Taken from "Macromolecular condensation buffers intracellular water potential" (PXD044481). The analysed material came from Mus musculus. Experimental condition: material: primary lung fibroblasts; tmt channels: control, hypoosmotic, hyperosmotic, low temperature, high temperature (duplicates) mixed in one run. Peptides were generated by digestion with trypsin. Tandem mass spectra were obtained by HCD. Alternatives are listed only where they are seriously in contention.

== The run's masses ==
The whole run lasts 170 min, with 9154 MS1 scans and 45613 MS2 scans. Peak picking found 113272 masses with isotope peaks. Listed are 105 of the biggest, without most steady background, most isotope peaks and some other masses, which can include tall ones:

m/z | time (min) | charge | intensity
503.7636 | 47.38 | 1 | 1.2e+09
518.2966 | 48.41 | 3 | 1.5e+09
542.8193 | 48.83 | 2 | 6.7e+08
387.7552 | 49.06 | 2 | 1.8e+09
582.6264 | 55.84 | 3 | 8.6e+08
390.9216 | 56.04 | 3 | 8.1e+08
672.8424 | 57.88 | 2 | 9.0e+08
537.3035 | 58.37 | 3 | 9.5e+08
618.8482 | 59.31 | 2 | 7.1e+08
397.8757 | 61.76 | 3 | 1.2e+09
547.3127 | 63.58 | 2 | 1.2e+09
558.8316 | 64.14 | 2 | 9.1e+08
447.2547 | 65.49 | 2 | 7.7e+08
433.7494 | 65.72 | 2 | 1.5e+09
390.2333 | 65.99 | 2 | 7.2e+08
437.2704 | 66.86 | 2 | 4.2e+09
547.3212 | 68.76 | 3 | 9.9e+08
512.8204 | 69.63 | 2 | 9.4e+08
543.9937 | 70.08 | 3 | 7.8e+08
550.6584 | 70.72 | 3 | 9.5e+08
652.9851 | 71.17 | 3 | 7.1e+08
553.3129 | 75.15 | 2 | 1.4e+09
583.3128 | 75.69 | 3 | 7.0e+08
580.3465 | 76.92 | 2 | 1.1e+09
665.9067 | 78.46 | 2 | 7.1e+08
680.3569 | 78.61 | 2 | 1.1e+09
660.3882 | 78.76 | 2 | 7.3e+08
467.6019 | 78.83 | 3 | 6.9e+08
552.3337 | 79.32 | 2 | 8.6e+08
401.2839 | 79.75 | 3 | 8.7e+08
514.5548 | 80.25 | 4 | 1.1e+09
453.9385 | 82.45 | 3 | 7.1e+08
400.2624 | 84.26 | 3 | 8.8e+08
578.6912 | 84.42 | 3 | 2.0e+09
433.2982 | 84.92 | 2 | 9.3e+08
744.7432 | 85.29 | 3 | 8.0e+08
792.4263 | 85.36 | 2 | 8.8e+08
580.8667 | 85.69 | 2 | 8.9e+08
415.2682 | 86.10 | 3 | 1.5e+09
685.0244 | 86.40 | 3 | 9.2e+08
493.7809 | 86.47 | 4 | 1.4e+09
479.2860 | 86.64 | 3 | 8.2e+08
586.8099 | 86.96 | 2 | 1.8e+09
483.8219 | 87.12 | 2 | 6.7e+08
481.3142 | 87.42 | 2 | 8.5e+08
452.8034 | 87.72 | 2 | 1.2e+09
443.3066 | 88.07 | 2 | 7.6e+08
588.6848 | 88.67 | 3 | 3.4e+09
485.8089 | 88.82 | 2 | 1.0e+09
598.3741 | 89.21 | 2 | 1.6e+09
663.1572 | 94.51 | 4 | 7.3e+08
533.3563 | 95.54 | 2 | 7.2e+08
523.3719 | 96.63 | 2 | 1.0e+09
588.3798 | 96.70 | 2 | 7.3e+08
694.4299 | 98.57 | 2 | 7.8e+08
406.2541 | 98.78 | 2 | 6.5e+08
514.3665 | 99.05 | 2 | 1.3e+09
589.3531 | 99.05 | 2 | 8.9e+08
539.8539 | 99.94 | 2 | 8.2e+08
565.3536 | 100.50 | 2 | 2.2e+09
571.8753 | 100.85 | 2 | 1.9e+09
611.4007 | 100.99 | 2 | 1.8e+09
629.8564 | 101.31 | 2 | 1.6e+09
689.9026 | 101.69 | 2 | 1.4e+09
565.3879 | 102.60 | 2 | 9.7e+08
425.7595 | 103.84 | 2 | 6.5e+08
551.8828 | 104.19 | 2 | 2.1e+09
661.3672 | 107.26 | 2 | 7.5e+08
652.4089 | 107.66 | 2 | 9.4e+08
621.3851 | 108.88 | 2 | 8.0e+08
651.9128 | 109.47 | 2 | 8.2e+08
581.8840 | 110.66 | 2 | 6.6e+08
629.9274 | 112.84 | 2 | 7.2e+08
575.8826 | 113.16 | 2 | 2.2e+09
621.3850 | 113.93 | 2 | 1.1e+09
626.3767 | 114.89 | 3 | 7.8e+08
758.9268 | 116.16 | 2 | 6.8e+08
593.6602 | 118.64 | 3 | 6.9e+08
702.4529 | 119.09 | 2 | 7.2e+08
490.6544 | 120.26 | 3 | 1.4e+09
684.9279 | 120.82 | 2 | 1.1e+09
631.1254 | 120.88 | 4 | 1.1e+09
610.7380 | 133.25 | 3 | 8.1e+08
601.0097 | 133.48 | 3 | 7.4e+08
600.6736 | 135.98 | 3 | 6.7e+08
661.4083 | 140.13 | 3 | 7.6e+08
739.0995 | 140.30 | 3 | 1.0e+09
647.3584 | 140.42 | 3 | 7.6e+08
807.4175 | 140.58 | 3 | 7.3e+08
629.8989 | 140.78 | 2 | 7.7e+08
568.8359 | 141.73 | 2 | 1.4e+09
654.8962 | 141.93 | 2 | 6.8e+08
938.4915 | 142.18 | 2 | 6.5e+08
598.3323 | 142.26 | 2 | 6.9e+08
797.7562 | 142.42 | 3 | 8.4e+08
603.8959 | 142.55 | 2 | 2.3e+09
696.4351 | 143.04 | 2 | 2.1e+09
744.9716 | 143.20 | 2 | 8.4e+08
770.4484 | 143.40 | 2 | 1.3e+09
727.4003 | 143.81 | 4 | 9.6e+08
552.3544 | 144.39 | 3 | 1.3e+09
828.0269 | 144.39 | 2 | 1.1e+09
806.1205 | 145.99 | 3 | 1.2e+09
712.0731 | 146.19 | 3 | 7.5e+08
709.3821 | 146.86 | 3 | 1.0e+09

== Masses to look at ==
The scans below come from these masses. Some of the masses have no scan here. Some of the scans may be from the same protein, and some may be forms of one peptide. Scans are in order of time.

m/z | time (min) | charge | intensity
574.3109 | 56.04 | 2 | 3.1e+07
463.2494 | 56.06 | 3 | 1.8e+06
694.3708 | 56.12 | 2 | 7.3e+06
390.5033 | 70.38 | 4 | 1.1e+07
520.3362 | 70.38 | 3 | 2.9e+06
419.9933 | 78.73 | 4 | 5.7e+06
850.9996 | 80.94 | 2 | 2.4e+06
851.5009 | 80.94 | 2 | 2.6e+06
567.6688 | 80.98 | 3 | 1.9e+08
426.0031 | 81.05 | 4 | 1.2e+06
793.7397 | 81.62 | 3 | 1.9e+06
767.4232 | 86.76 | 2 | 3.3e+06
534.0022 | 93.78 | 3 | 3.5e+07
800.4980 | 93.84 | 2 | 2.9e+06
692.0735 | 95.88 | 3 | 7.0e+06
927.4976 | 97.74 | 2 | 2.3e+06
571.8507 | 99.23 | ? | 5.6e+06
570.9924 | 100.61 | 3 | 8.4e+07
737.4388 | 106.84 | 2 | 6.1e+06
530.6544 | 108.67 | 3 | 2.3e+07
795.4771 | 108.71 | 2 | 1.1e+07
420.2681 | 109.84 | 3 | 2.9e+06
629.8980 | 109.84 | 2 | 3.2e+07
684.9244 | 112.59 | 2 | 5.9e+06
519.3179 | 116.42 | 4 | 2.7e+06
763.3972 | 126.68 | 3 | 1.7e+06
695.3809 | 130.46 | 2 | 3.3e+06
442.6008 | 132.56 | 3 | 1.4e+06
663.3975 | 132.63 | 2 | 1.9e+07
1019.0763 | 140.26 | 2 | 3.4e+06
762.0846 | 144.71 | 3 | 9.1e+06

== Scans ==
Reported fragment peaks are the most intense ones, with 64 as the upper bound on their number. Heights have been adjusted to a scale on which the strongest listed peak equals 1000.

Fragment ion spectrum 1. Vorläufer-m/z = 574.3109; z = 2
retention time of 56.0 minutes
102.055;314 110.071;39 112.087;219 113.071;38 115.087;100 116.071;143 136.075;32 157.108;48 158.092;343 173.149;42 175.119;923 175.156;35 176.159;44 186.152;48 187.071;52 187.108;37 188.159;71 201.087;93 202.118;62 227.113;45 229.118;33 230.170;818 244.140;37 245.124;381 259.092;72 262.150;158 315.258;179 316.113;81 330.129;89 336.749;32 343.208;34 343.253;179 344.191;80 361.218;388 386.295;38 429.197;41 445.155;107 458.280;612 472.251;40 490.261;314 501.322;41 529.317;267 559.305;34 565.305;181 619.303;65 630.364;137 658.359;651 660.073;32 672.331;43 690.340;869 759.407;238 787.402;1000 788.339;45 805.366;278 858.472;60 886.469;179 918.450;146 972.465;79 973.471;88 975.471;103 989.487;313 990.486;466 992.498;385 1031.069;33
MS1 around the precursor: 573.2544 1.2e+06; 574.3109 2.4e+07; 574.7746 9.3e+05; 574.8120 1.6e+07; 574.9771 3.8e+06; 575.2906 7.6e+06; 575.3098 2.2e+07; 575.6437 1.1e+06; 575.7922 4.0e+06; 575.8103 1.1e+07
What it could be:
- (tmt)-LDAEEVSR (99%)
Ions assigned:
mz,ion
102.055,imm. E
112.087,imm. R-NH3
157.108,y1-H2O
158.092,y1-NH3
175.119,y1
187.071,internal DA
187.108,internal VS
201.087,internal AE
229.118,internal EV
230.170,cleaved tag
244.140,y2-H2O
245.124,y2-NH3
259.092,internal EE
262.150,y2
315.258,a1
316.113,internal DAE
330.129,internal AEE
343.208,y3-H2O
343.253,b1
344.191,y3-NH3
361.218,y3
429.197,internal AEEV
445.155,internal DAEE
458.280,b2
472.251,y4-H2O
490.261,y4
501.322,a3
529.317,b3
565.305,precursor-H2O²⁺
619.303,y5
630.364,a4
658.359,b4
672.331,y6-H2O
690.340,y6
759.407,a5
787.402,b5
788.339,y7-NH3
805.366,y7
858.472,a6
886.469,b6

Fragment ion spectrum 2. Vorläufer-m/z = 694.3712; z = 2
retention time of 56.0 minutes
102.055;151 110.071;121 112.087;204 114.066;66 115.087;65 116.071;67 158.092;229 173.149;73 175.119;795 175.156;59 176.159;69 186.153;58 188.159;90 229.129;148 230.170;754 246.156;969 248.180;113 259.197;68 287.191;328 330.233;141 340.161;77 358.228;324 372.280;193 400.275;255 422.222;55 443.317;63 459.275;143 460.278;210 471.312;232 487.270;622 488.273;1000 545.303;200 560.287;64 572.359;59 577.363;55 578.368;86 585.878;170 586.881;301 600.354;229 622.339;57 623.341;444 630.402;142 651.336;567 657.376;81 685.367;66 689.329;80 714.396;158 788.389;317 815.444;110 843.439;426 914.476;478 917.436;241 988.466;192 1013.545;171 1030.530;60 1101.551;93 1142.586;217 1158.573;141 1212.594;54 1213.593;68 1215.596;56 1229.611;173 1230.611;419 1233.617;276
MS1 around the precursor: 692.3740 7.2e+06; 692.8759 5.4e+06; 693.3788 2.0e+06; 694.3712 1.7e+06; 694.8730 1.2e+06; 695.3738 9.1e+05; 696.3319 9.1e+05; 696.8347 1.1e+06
What it could be:
- (tmt)-GLAEGGEAVEAR (99%)
Ions assigned:
mz,ion
102.055,imm. E
112.087,imm. R-NH3
158.092,y1-NH3
175.119,y1
229.129,y2-NH3
230.170,cleaved tag
246.156,y2
259.197,a1
287.191,b1
372.280,a2
400.275,b2
443.317,a3
471.312,b3
545.303,y5
572.359,a4
600.354,b4
657.376,b5
685.367,precursor-H2O²⁺
714.396,b6
788.389,y8
815.444,a7
843.439,b7
914.476,b8
917.436,y9
988.466,y10
1013.545,b9
1101.551,y11
1142.586,b10

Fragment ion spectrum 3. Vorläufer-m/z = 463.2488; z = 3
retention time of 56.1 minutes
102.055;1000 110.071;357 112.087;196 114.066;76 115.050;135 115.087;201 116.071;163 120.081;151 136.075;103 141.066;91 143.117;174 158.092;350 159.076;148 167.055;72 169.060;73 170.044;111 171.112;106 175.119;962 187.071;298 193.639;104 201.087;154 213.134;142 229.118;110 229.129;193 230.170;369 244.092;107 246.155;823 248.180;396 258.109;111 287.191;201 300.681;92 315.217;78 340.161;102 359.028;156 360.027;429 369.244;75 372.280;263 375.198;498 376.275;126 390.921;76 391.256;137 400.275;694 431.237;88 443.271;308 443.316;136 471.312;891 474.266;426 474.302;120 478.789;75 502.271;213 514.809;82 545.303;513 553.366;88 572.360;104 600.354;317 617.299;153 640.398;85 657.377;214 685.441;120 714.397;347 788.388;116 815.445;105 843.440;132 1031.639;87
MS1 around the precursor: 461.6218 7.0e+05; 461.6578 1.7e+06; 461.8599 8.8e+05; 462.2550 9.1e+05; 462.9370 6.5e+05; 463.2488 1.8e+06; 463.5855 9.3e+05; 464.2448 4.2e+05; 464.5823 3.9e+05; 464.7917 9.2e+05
The same neutral mass as scan 2, at another charge and at about the same time. Recurring here: that scan's b4, b5, b6, b7, y1, y2, y5 and y8.
What it could be:
- (tmt)-GLAEGGEAVEAR (99%)
Ions assigned:
mz,ion
102.055,imm. E
112.087,imm. R-NH3
115.050,internal GG
143.117,internal AV-CO
158.092,y1-NH3
159.076,internal EG-CO
169.060,internal EG-H2O
171.112,internal AV
175.119,y1
187.071,internal EG
201.087,internal AE
229.118,internal VE
229.129,y2-NH3
230.170,cleaved tag
244.092,internal EGG
246.155,y2
258.109,internal AEG
287.191,b1
372.280,a2
375.198,y3
400.275,b2
443.316,a3
471.312,b3
474.266,y4
545.303,y5
572.360,a4
600.354,b4
657.377,b5
714.397,b6
788.388,y8
815.445,a7
843.440,b7

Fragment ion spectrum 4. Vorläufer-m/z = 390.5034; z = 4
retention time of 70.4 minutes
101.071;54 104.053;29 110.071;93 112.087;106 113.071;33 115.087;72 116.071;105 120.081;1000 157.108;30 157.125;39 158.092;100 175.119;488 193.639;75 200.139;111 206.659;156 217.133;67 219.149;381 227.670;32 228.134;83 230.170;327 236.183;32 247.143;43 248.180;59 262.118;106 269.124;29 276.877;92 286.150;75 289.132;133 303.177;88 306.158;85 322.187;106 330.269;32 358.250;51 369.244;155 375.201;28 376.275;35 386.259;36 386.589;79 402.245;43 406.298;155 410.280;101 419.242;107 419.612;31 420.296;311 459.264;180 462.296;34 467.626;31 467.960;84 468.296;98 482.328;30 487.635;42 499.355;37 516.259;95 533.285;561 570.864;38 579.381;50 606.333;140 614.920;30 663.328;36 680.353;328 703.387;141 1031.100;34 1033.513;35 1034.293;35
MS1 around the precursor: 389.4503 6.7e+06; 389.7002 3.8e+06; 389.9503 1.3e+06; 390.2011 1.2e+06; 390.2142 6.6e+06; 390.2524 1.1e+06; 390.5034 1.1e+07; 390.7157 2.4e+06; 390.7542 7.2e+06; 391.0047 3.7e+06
What it could be:
- (tmt)-RLK(tmt)PFGVQR (99%)
Ions assigned:
mz,ion
101.071,imm. Q
112.087,imm. R-NH3
120.081,imm. F
157.108,y1-H2O
158.092,y1-NH3
175.119,y1
193.639,b1²⁺
230.170,cleaved tag
286.150,y2-NH3
303.177,y2
386.589,b6³⁺
402.245,y3
419.612,b7³⁺
420.296,b3-NH3²⁺
459.264,y4
462.296,b8³⁺
482.328,b2-NH3
499.355,b2
570.864,b6-NH3²⁺
579.381,b6²⁺
606.333,y5
703.387,y6

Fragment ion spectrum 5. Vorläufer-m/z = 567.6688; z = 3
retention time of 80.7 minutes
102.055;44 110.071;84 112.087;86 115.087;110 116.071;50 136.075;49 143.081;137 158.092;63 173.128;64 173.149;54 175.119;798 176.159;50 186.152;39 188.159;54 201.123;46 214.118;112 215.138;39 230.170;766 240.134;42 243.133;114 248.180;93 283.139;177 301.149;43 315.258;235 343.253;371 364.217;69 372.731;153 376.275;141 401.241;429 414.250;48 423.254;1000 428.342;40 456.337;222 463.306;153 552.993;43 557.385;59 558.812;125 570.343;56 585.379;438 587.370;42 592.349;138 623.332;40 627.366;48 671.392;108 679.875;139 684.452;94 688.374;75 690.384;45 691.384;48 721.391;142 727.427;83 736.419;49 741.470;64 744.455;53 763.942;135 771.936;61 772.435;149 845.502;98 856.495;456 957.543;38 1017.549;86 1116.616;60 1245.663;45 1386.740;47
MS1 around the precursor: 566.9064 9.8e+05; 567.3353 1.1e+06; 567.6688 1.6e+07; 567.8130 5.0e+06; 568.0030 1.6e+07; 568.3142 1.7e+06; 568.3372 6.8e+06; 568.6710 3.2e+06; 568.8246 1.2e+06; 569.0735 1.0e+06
What it could be:
- (tmt)-IIEVGDTPK(tmt)DR (99%)
Ions assigned:
mz,ion
102.055,imm. E
112.087,imm. R-NH3
158.092,y1-NH3
175.119,y1
215.138,internal IE-CO
230.170,cleaved tag
243.133,internal IE
315.258,a1
343.253,b1
364.217,y4-NH3²⁺
372.731,y4²⁺
414.250,y5-H2O²⁺
423.254,y5²⁺
428.342,a2
456.337,b2
557.385,a3
558.812,y8²⁺
570.343,internal PK(tmt)D
585.379,b3
623.332,y9²⁺
671.392,internal DTPK(tmt)
679.875,y10²⁺
684.452,b4
727.427,y4-NH3
741.470,b5
744.455,y4
763.942,b10²⁺
845.502,y5
856.495,b6
957.543,b7
1017.549,y7
1116.616,y8
1245.663,y9

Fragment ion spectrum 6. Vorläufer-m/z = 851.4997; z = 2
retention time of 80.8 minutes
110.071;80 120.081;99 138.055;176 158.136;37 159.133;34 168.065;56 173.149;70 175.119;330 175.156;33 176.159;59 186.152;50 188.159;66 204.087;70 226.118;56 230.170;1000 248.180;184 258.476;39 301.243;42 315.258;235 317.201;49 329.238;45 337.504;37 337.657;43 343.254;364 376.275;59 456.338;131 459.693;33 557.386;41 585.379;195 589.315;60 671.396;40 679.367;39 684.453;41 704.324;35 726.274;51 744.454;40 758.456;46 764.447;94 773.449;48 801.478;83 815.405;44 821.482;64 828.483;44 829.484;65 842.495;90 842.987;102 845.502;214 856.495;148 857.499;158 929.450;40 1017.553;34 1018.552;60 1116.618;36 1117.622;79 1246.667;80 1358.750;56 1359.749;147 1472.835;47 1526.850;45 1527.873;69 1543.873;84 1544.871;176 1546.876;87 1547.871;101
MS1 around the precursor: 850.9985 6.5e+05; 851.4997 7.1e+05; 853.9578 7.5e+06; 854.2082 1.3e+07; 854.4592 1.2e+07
What it could be:
- (tmt)-IIEVGDTPK(tmt)DR selected as M+1 (99%)
Ions assigned:
mz,ion
175.119,y1
230.170,cleaved tag
315.258,a1
343.254,b1
456.338,b2
557.386,a3
585.379,b3
671.396,internal DTPK(tmt)
684.453,b4
744.454,y4
828.483,y5-NH3
829.484,y5-NH3+i
845.502,y5
856.495,b6
857.499,b6+i
1017.553,y7
1018.552,y7+i
1116.618,y8
1117.622,y8+i
1358.750,y10
1359.749,y10+i

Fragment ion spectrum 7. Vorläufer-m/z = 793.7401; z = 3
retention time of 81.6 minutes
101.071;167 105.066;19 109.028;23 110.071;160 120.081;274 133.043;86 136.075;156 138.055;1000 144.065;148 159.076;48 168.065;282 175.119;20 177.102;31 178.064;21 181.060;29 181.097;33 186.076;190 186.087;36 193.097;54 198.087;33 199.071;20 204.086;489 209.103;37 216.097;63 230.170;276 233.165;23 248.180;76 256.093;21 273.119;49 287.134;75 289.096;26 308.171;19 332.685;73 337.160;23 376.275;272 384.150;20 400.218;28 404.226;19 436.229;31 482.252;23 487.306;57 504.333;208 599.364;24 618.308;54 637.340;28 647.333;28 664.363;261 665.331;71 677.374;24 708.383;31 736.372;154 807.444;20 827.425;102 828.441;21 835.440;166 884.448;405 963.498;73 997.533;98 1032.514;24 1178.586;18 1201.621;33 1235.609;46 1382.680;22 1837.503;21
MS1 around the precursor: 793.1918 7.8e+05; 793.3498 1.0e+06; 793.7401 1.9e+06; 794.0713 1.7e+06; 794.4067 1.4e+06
What it could be:
- SAQLQHAVQSQGFIGYC(cam)QK(tmt) (99%)
Ions assigned:
mz,ion
101.071,imm. Q
110.071,imm. H
120.081,imm. F
133.043,imm. C(cam)
136.075,imm. Y
159.076,b2
186.087,internal QG
198.087,internal QS-H2O
209.103,internal HA
216.097,internal QS
230.170,cleaved tag
273.119,internal SQG
287.134,b3
289.096,internal C(cam)Q
308.171,internal HAV
332.685,y3²⁺
337.160,internal QHA
376.275,y1
400.218,b4
436.229,internal QHAV
482.252,b9²⁺
487.306,y2-NH3
504.333,y2
618.308,b12²⁺
637.340,a6
664.363,y3
665.331,b6
736.372,b7
807.444,a8
827.425,y4
835.440,b8
884.448,y5
963.498,b9
997.533,y6
1032.514,b10-H2O
1178.586,b11
1201.621,y8
1235.609,b12
1382.680,b13

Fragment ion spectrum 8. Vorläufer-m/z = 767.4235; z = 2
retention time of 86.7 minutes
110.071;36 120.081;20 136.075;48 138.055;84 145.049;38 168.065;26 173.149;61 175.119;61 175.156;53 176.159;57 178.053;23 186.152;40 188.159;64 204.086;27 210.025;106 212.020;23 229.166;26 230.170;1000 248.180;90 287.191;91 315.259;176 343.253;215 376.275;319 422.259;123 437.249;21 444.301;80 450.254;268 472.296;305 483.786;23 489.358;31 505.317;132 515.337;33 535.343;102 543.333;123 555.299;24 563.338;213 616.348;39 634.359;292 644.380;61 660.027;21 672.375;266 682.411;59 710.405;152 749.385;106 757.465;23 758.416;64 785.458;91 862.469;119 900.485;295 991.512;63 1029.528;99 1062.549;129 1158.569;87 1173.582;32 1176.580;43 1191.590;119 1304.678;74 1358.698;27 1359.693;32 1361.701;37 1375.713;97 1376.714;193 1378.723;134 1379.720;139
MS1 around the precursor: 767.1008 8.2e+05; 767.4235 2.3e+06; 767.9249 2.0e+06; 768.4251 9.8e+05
What it could be:
- (tmt)-LEAELDEEK(tmt) (99%)
Ions assigned:
mz,ion
230.170,cleaved tag
315.259,a1
343.253,b1
376.275,y1
444.301,a2
472.296,b2
505.317,y2
515.337,a3
543.333,b3
616.348,y3-H2O
634.359,y3
644.380,a4
672.375,b4
749.385,y4
757.465,a5
758.416,precursor-H2O²⁺
785.458,b5
862.469,y5
900.485,b6
991.512,y6
1029.528,b7
1062.549,y7
1158.569,b8
1173.582,y8-H2O
1191.590,y8

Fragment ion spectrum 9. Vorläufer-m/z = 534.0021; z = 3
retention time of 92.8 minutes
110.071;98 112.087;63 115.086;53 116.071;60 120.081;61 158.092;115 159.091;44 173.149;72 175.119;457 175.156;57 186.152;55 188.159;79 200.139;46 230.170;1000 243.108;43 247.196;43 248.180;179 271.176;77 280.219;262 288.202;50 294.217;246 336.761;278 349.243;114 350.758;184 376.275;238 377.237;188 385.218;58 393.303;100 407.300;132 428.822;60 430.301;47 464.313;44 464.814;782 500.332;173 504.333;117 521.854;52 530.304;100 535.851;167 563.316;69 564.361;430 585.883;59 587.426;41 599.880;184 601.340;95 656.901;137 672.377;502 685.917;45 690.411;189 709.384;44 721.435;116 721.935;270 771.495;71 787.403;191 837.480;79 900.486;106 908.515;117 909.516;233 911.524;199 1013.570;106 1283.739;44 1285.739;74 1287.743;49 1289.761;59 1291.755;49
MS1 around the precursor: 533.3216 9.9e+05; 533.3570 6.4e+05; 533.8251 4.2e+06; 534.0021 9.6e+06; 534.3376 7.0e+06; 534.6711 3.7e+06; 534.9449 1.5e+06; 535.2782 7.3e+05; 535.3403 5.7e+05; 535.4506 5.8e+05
What it could be:
- (tmt)-K(tmt)LLDAAGANLR (99%)
Ions assigned:
mz,ion
112.087,imm. R-NH3
158.092,y1-NH3
175.119,y1
230.170,cleaved tag
243.108,internal GAN
271.176,y2-NH3
288.202,y2
294.217,b1²⁺
350.758,b2²⁺
385.218,y3-NH3
407.300,b3²⁺
464.814,b4²⁺
500.332,b5²⁺
530.304,y5
535.851,b6²⁺
564.361,b7²⁺
587.426,b1
599.880,b8²⁺
601.340,y6
656.901,b9²⁺
672.377,y7
787.403,y8
900.486,y9
1013.570,y10

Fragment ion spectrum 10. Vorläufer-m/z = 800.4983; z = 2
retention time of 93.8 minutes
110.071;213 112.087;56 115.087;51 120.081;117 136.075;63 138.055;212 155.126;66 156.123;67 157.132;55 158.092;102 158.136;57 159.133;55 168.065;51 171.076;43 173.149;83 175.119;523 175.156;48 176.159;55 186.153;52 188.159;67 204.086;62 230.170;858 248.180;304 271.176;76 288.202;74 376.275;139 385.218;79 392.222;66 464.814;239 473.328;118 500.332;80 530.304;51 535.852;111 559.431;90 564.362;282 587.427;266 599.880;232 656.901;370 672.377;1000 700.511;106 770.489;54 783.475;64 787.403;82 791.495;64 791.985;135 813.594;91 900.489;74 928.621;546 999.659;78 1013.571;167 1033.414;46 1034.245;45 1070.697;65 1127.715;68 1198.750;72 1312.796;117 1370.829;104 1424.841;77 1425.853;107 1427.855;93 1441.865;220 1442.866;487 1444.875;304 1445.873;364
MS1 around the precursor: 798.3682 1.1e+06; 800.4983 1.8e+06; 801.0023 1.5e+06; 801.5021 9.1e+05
The same neutral mass as scan 9, at another charge. The peaks in common include scan 9's b9²⁺, y1, y2, y5, y7, y8, y9 and y10.
What it could be:
- (tmt)-K(tmt)LLDAAGANLR (99%)
Ions assigned:
mz,ion
112.087,imm. R-NH3
158.092,y1-NH3
175.119,y1
230.170,cleaved tag
271.176,y2-NH3
288.202,y2
385.218,y3-NH3
500.332,b5²⁺
530.304,y5
535.852,b6²⁺
559.431,a1
564.362,b7²⁺
587.427,b1
599.880,b8²⁺
656.901,b9²⁺
672.377,y7
700.511,b2
787.403,y8
791.495,precursor-H2O²⁺
791.985,precursor-NH3²⁺
813.594,b3
900.489,y9
928.621,b4
999.659,b5
1013.571,y10
1070.697,b6
1127.715,b7
1198.750,b8
1312.796,b9

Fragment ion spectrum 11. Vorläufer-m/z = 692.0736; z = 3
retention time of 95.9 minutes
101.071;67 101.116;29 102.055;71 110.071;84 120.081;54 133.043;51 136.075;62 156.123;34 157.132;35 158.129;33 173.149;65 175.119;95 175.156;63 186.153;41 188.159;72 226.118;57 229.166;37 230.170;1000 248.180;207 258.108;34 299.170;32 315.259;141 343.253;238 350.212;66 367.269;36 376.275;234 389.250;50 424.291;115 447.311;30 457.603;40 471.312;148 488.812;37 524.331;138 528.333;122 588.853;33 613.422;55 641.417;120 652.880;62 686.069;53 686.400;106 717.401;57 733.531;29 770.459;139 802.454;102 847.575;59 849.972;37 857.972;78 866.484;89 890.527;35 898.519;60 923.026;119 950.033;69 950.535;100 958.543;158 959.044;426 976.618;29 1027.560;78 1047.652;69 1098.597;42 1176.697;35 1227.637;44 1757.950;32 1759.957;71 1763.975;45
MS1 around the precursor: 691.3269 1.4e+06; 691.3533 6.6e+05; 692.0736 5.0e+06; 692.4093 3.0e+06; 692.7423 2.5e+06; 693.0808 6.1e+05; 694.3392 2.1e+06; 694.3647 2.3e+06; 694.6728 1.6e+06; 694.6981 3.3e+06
What it could be:
- (tmt)-LQGLEQEAENK(tmt)K(tmt) (99%)
Ions assigned:
mz,ion
101.071,imm. Q
102.055,imm. E
230.170,cleaved tag
258.108,internal EQ
299.170,internal QGL
315.259,a1
343.253,b1
367.269,y2²⁺
376.275,y1
424.291,y3²⁺
471.312,b2
488.812,y4²⁺
524.331,y5²⁺
528.333,b3
588.853,y6²⁺
613.422,a4
641.417,b4
652.880,y7²⁺
686.069,precursor-H2O³⁺
686.400,precursor-NH3³⁺
717.401,y8²⁺
733.531,y2
770.459,b5
802.454,y10²⁺
847.575,y3
849.972,b11²⁺
857.972,y11-NH3²⁺
866.484,y11²⁺
898.519,b6
976.618,y4
1027.560,b7
1047.652,y5
1098.597,b8
1176.697,y6
1227.637,b9

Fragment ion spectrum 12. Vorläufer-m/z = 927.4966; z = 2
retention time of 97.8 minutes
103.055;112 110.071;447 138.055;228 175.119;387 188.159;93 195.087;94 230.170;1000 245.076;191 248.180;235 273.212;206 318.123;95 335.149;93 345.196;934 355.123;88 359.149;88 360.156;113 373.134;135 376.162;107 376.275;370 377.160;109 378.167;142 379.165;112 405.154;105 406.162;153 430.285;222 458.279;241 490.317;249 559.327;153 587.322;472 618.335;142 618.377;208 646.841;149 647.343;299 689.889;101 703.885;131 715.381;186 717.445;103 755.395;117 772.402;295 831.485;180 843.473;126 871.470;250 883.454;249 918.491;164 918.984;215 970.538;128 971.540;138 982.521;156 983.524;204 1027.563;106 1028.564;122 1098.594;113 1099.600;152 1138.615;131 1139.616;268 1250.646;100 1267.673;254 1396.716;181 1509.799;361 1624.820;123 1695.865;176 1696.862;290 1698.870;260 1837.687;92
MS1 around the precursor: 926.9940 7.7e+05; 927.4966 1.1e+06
What it could be:
- (tmt)-DLEQGVVGAHGLLC(cam)R selected as M+1 (99%)
Ions assigned:
mz,ion
110.071,imm. H
175.119,y1
230.170,cleaved tag
318.123,y2-NH3
335.149,y2
345.196,b1
430.285,a2
458.279,b2
559.327,a3
587.322,b3
618.335,y5
646.841,b11²⁺
647.343,b11²⁺+i
715.381,b4
755.395,y6
772.402,b5
843.473,a6
871.470,b6
883.454,y8
918.491,precursor-NH3²⁺
970.538,b7
971.540,b7+i
982.521,y9
983.524,y9+i
1027.563,b8
1028.564,b8+i
1098.594,b9
1099.600,b9+i
1138.615,y11
1139.616,y11+i

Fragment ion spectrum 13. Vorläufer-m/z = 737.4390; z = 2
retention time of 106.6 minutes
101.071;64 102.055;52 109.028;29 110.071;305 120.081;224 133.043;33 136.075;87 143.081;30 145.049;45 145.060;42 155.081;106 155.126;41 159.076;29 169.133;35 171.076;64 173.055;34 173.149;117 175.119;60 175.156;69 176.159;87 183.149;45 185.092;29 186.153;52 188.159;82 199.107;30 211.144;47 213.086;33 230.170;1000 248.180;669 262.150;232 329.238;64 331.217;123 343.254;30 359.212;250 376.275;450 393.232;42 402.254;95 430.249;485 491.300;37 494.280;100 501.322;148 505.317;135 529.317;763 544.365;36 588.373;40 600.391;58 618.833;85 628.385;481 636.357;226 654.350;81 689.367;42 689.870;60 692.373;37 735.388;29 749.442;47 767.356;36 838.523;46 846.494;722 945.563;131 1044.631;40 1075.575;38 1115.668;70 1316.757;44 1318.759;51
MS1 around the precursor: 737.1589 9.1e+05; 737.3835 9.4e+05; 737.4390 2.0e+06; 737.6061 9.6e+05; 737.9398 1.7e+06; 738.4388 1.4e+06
What it could be:
- (tmt)-EAVVPIMEK(tmt) (99%)
Ions assigned:
mz,ion
102.055,imm. E
183.149,internal PI-CO
211.144,internal PI
230.170,cleaved tag
331.217,a1
359.212,b1
376.275,y1
402.254,a2
430.249,b2
501.322,a3
505.317,y2
529.317,b3
600.391,a4
628.385,b4
636.357,y3
749.442,y4
838.523,b6
846.494,y5
945.563,y6
1044.631,y7
1115.668,y8

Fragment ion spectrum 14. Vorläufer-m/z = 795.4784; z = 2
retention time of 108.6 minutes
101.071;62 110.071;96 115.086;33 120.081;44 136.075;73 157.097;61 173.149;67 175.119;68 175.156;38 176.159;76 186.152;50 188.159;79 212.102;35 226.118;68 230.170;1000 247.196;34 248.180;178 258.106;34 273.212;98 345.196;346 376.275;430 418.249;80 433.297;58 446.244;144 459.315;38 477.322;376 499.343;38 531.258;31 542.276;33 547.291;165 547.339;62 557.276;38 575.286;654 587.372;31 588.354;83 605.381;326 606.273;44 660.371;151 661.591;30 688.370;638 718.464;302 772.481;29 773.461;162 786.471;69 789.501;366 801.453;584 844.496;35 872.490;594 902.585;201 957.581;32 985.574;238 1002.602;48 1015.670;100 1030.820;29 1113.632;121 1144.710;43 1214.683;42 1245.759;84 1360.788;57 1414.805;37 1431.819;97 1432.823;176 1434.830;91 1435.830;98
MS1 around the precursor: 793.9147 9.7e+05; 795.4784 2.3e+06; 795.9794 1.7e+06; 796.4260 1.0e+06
What it could be:
- (tmt)-DTELLALQTK(tmt) (99%)
Ions assigned:
mz,ion
101.071,imm. Q
230.170,cleaved tag
345.196,b1
376.275,y1
418.249,a2
446.244,b2
459.315,y2-H2O
477.322,y2
547.291,a3
557.276,b3-H2O
575.286,b3
587.372,y3-H2O
588.354,y3-NH3
605.381,y3
660.371,a4
688.370,b4
718.464,y4
772.481,y5-NH3
773.461,a5
786.471,precursor-H2O²⁺
789.501,y5
801.453,b5
844.496,a6
872.490,b6
902.585,y6
957.581,a7
985.574,b7
1015.670,y7
1113.632,b8
1144.710,y8
1214.683,b9
1245.759,y9

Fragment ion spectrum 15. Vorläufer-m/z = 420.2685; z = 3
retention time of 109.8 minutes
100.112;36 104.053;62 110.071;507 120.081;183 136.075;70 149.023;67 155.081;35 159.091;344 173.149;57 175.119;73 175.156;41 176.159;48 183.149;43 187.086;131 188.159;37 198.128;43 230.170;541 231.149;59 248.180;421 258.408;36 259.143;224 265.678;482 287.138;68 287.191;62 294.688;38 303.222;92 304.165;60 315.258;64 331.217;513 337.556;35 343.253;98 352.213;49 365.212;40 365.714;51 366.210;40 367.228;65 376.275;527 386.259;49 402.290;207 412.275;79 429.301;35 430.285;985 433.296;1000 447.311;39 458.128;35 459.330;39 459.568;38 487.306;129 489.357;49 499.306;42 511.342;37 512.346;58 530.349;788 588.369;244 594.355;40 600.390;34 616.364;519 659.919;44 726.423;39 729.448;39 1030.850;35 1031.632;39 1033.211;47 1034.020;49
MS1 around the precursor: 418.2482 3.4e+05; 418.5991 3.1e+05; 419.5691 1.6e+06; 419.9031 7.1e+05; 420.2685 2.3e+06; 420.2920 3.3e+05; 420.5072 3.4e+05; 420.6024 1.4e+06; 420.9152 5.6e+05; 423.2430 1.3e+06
What it could be:
- (tmt)-TVWLPGK(tmt) (98%)
Ions assigned:
mz,ion
155.081,internal PG
159.091,imm. W
230.170,cleaved tag
265.678,y3²⁺
303.222,a1
331.217,b1
376.275,y1
402.290,a2
412.275,b2-H2O
430.285,b2
433.296,y2
530.349,y3
588.369,a3
616.364,b3
729.448,b4

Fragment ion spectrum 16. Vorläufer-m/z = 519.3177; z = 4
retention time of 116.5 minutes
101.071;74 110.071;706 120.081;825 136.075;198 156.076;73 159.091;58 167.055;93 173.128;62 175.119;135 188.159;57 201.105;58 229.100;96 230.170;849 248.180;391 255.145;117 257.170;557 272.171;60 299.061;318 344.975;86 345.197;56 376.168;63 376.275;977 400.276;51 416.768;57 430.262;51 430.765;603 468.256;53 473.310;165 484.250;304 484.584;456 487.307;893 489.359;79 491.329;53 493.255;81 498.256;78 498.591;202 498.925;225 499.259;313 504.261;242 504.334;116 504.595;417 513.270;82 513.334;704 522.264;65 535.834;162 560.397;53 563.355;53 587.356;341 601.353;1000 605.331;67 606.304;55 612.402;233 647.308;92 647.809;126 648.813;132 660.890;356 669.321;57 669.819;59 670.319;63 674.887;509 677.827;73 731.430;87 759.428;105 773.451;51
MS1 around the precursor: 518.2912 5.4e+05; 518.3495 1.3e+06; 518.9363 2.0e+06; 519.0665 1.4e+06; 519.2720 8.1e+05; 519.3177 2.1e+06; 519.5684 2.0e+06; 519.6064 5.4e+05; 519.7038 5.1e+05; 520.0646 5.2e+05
What it could be:
- (tmt)-DGTK(tmt)IPMFIVHK(tmt) selected as M+1 (99%)
Ions assigned:
mz,ion
110.071,imm. H
120.081,imm. F
201.105,internal PM-CO
229.100,internal PM
230.170,cleaved tag
257.170,y2²⁺
345.197,b1
376.168,internal PMF
376.275,y1
430.765,b4²⁺
487.307,b5²⁺
513.334,y2
535.834,b6²⁺
601.353,b7²⁺
612.402,y3
674.887,b8²⁺
731.430,b9²⁺

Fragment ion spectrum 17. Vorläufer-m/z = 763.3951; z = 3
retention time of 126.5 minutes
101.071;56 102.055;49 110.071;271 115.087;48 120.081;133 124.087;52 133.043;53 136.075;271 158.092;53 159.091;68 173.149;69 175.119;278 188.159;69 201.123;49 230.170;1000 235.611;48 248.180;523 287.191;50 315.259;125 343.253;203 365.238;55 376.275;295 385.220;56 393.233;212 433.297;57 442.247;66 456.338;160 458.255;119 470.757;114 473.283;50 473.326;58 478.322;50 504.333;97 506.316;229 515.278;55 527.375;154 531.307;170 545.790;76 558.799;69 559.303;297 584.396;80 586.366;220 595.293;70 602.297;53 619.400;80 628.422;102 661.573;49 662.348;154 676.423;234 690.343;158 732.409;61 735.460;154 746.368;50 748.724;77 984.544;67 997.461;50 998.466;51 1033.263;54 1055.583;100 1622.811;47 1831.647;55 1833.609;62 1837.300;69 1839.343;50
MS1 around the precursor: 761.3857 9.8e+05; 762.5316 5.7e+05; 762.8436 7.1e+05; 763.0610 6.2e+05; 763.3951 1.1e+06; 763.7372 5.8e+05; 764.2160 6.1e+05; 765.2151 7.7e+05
What it could be: no reliable match

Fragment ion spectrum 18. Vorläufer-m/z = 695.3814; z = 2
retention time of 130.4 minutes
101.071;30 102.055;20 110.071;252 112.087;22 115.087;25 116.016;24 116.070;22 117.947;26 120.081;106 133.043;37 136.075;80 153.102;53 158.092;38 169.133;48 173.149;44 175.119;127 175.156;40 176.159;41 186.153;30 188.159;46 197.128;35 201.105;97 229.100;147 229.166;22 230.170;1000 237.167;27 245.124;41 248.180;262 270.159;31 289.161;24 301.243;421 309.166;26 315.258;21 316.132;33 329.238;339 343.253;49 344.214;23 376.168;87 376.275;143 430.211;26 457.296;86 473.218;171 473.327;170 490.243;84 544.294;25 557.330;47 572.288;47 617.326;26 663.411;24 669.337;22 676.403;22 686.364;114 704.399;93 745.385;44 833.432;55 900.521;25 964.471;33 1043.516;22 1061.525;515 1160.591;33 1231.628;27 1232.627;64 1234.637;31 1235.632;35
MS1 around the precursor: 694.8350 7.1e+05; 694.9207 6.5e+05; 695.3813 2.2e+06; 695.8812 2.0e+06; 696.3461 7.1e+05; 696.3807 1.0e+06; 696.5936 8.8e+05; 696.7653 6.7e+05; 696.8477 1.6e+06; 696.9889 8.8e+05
What it could be:
- (tmt)-VPMFPVPMSR (99%)
Ions assigned:
mz,ion
112.087,imm. R-NH3
120.081,imm. F
158.092,y1-NH3
169.133,internal PV-CO
175.119,y1
197.128,internal PV
201.105,internal PM-CO
229.100,internal PM
230.170,cleaved tag
245.124,y2-NH3
301.243,a1
316.132,internal PMS
329.238,b1
376.168,y3-NH3
473.218,y4-NH3
490.243,y4
557.330,b3
572.288,y5-NH3
669.337,y6-NH3
676.403,a4
686.364,y6
704.399,b4
833.432,y7
900.521,b6
964.471,y8
1043.516,y9-H2O
1061.525,y9

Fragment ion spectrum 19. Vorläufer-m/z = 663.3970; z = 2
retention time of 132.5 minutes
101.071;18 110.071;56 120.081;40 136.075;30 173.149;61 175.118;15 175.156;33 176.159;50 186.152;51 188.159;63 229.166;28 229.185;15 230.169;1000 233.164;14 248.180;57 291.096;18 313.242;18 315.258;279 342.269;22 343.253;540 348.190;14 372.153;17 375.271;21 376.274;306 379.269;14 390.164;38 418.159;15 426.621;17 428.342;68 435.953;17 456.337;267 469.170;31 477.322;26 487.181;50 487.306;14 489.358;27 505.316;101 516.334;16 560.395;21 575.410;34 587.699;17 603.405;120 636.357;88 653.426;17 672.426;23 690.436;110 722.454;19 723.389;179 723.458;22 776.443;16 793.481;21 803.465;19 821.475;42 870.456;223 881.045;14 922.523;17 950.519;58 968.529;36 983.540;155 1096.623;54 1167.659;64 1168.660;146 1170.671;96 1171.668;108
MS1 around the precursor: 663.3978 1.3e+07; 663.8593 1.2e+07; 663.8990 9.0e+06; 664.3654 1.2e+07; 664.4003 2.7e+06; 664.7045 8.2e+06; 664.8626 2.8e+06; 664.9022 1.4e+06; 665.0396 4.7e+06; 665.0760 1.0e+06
What it could be:
- (tmt)-LIFSMEK(tmt) (99%)
Ions assigned:
mz,ion
120.081,imm. F
230.169,cleaved tag
315.258,a1
343.253,b1
348.190,internal IFS
376.274,y1
428.342,a2
456.337,b2
487.306,y2-H2O
505.316,y2
575.410,a3
603.405,b3
636.357,y3
672.426,b4-H2O
690.436,b4
723.389,y4
793.481,a5
803.465,b5-H2O
821.475,b5
870.456,y5
922.523,a6
950.519,b6
983.540,y6

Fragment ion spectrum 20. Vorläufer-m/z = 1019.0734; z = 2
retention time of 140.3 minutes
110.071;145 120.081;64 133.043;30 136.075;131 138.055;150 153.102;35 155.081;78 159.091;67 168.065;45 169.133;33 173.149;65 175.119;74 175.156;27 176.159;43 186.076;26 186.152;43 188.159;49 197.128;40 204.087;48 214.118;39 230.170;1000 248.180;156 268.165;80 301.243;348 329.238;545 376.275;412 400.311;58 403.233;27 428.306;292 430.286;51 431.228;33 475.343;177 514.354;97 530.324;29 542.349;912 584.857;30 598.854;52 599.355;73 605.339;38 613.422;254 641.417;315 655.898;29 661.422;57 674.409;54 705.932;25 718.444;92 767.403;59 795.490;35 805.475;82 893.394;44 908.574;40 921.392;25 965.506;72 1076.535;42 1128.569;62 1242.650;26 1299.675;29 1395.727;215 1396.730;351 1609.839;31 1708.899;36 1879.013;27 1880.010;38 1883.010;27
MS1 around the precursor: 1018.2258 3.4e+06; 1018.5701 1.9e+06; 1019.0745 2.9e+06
What it could be:
- (tmt)-VVNVPGLYC(cam)SGWVK(tmt) selected as M+1 (99%)
Ions assigned:
mz,ion
133.043,imm. C(cam)
136.075,imm. Y
155.081,internal PG
159.091,imm. W
169.133,internal VP-CO
197.128,internal VP
214.118,internal VN
230.170,cleaved tag
268.165,internal PGL
301.243,a1
329.238,b1
376.275,y1
400.311,a2
428.306,b2
431.228,internal PGLY
475.343,y2
514.354,a3
542.349,b3
613.422,a4
641.417,b4
661.422,y3
718.444,y4
795.490,b6
805.475,y5
908.574,b7
965.506,y6
1128.569,y7
1395.727,y10
1396.730,y10+i

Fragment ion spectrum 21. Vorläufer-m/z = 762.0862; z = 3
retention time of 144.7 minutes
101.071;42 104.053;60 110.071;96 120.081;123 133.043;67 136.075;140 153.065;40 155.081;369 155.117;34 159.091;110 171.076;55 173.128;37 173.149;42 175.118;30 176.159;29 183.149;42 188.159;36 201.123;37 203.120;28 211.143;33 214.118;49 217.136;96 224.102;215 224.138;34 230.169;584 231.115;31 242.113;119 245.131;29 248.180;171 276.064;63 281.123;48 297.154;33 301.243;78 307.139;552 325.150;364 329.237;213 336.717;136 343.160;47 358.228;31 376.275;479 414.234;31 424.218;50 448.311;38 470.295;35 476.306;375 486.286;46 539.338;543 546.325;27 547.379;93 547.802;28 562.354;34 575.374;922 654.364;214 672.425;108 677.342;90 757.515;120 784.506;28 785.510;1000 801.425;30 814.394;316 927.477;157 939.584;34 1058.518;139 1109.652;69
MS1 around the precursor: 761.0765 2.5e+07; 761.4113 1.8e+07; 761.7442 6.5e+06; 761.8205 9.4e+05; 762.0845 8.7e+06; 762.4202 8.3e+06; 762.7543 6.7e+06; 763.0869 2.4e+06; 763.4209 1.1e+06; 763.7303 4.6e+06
What it could be:
- (tmt)-VFVPLPGSTVMLC(cam)DYK(tmt) (99%)
Ions assigned:
mz,ion
104.053,imm. M
120.081,imm. F
133.043,imm. C(cam)
136.075,imm. Y
155.081,internal PG
173.128,internal TV-CO
183.149,internal PL-CO
201.123,internal TV
203.120,internal VM-CO
211.143,internal PL
217.136,internal ML-CO
224.102,internal PGS-H2O
230.169,cleaved tag
231.115,internal VM
242.113,internal PGS
245.131,internal ML
276.064,internal C(cam)D
301.243,a1
329.237,b1
343.160,internal PGST
376.275,y1
448.311,a2
476.306,b2
539.338,y2
547.379,a3
575.374,b3
654.364,y3
672.425,b4
757.515,a5
785.510,b5
814.394,y4
927.477,y5
939.584,b7
1058.518,y6
1109.652,b9-H2O

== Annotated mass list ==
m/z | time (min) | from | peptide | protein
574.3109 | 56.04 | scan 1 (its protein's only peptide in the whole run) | (tmt)-LDAEEVSR | Fdxr (rests on one peptide)
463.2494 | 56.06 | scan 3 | (tmt)-GLAEGGEAVEAR | Cgn
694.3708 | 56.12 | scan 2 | (tmt)-GLAEGGEAVEAR | Cgn
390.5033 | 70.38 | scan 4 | (tmt)-RLK(tmt)PFGVQR | Grhpr
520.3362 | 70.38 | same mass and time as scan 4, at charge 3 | (tmt)-RLK(tmt)PFGVQR | Grhpr
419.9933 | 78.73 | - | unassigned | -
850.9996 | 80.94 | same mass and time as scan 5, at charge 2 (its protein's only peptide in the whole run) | (tmt)-IIEVGDTPK(tmt)DR | Sec61a2 (or a close relative) (rests on one peptide)
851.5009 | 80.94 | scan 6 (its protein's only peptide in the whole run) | (tmt)-IIEVGDTPK(tmt)DR selected as M+1 | Sec61a2 (or a close relative) (rests on one peptide)
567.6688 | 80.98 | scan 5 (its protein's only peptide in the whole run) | (tmt)-IIEVGDTPK(tmt)DR | Sec61a2 (or a close relative) (rests on one peptide)
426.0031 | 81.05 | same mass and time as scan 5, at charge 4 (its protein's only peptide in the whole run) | (tmt)-IIEVGDTPK(tmt)DR | Sec61a2 (or a close relative) (rests on one peptide)
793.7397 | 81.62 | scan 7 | SAQLQHAVQSQGFIGYC(cam)QK(tmt) | Sec31a
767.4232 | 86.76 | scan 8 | (tmt)-LEAELDEEK(tmt) | Cgn
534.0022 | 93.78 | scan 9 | (tmt)-K(tmt)LLDAAGANLR | Grhpr
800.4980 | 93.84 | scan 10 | (tmt)-K(tmt)LLDAAGANLR | Grhpr
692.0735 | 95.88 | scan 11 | (tmt)-LQGLEQEAENK(tmt)K(tmt) | Cgn
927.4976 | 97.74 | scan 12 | (tmt)-DLEQGVVGAHGLLC(cam)R selected as M+1 | Grhpr
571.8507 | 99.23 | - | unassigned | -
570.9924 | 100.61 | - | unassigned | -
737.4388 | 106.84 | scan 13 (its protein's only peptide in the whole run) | (tmt)-EAVVPIMEK(tmt) | Ppt2 (rests on one peptide)
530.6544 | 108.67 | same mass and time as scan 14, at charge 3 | (tmt)-DTELLALQTK(tmt) | Erc1
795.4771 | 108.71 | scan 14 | (tmt)-DTELLALQTK(tmt) | Erc1
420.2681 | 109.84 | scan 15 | (tmt)-TVWLPGK(tmt) | Sec16a
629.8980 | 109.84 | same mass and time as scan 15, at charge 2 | (tmt)-TVWLPGK(tmt) | Sec16a
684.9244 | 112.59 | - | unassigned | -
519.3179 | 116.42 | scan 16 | (tmt)-DGTK(tmt)IPMFIVHK(tmt) selected as M+1 | Prep
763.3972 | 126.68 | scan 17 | unassigned | -
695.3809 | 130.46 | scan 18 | (tmt)-VPMFPVPMSR | Sec16a
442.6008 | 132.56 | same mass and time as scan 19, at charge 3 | (tmt)-LIFSMEK(tmt) | Odr4
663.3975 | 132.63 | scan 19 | (tmt)-LIFSMEK(tmt) | Odr4
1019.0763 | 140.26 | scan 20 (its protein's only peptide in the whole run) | (tmt)-VVNVPGLYC(cam)SGWVK(tmt) selected as M+1 | Fdxr (rests on one peptide)
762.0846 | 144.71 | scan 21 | (tmt)-VFVPLPGSTVMLC(cam)DYK(tmt) | Odr4

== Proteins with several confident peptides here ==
- Scans 1 and 20: 2 peptides of NADPH:adrenodoxin oxidoreductase, mitochondrial (Fdxr, Q61578). These scans cover residues 390-403 and 464-471 of its 494 residues.
- Scans 2, 3, 8 and 11: 3 peptides of Cingulin (Cgn, P59242). These scans cover residues 739-750, 931-942 and 962-970 of its 1191 residues.
- Scans 4, 9, 10 and 12: 3 peptides of Glyoxylate reductase/hydroxypyruvate reductase (Grhpr, Q91Z53). These scans cover residues 44-58, 66-76 and 171-179 of its 328 residues.
- Scans 15 and 18: 2 peptides of Protein transport protein Sec16A (Sec16a, E9QAT4). These scans cover residues 1581-1587 and 1980-1989 of its 2357 residues.
- Scans 19 and 21: 2 peptides of Protein odr-4 homolog (Odr4, Q4PJX1). These scans cover residues 111-117 and 340-355 of its 447 residues.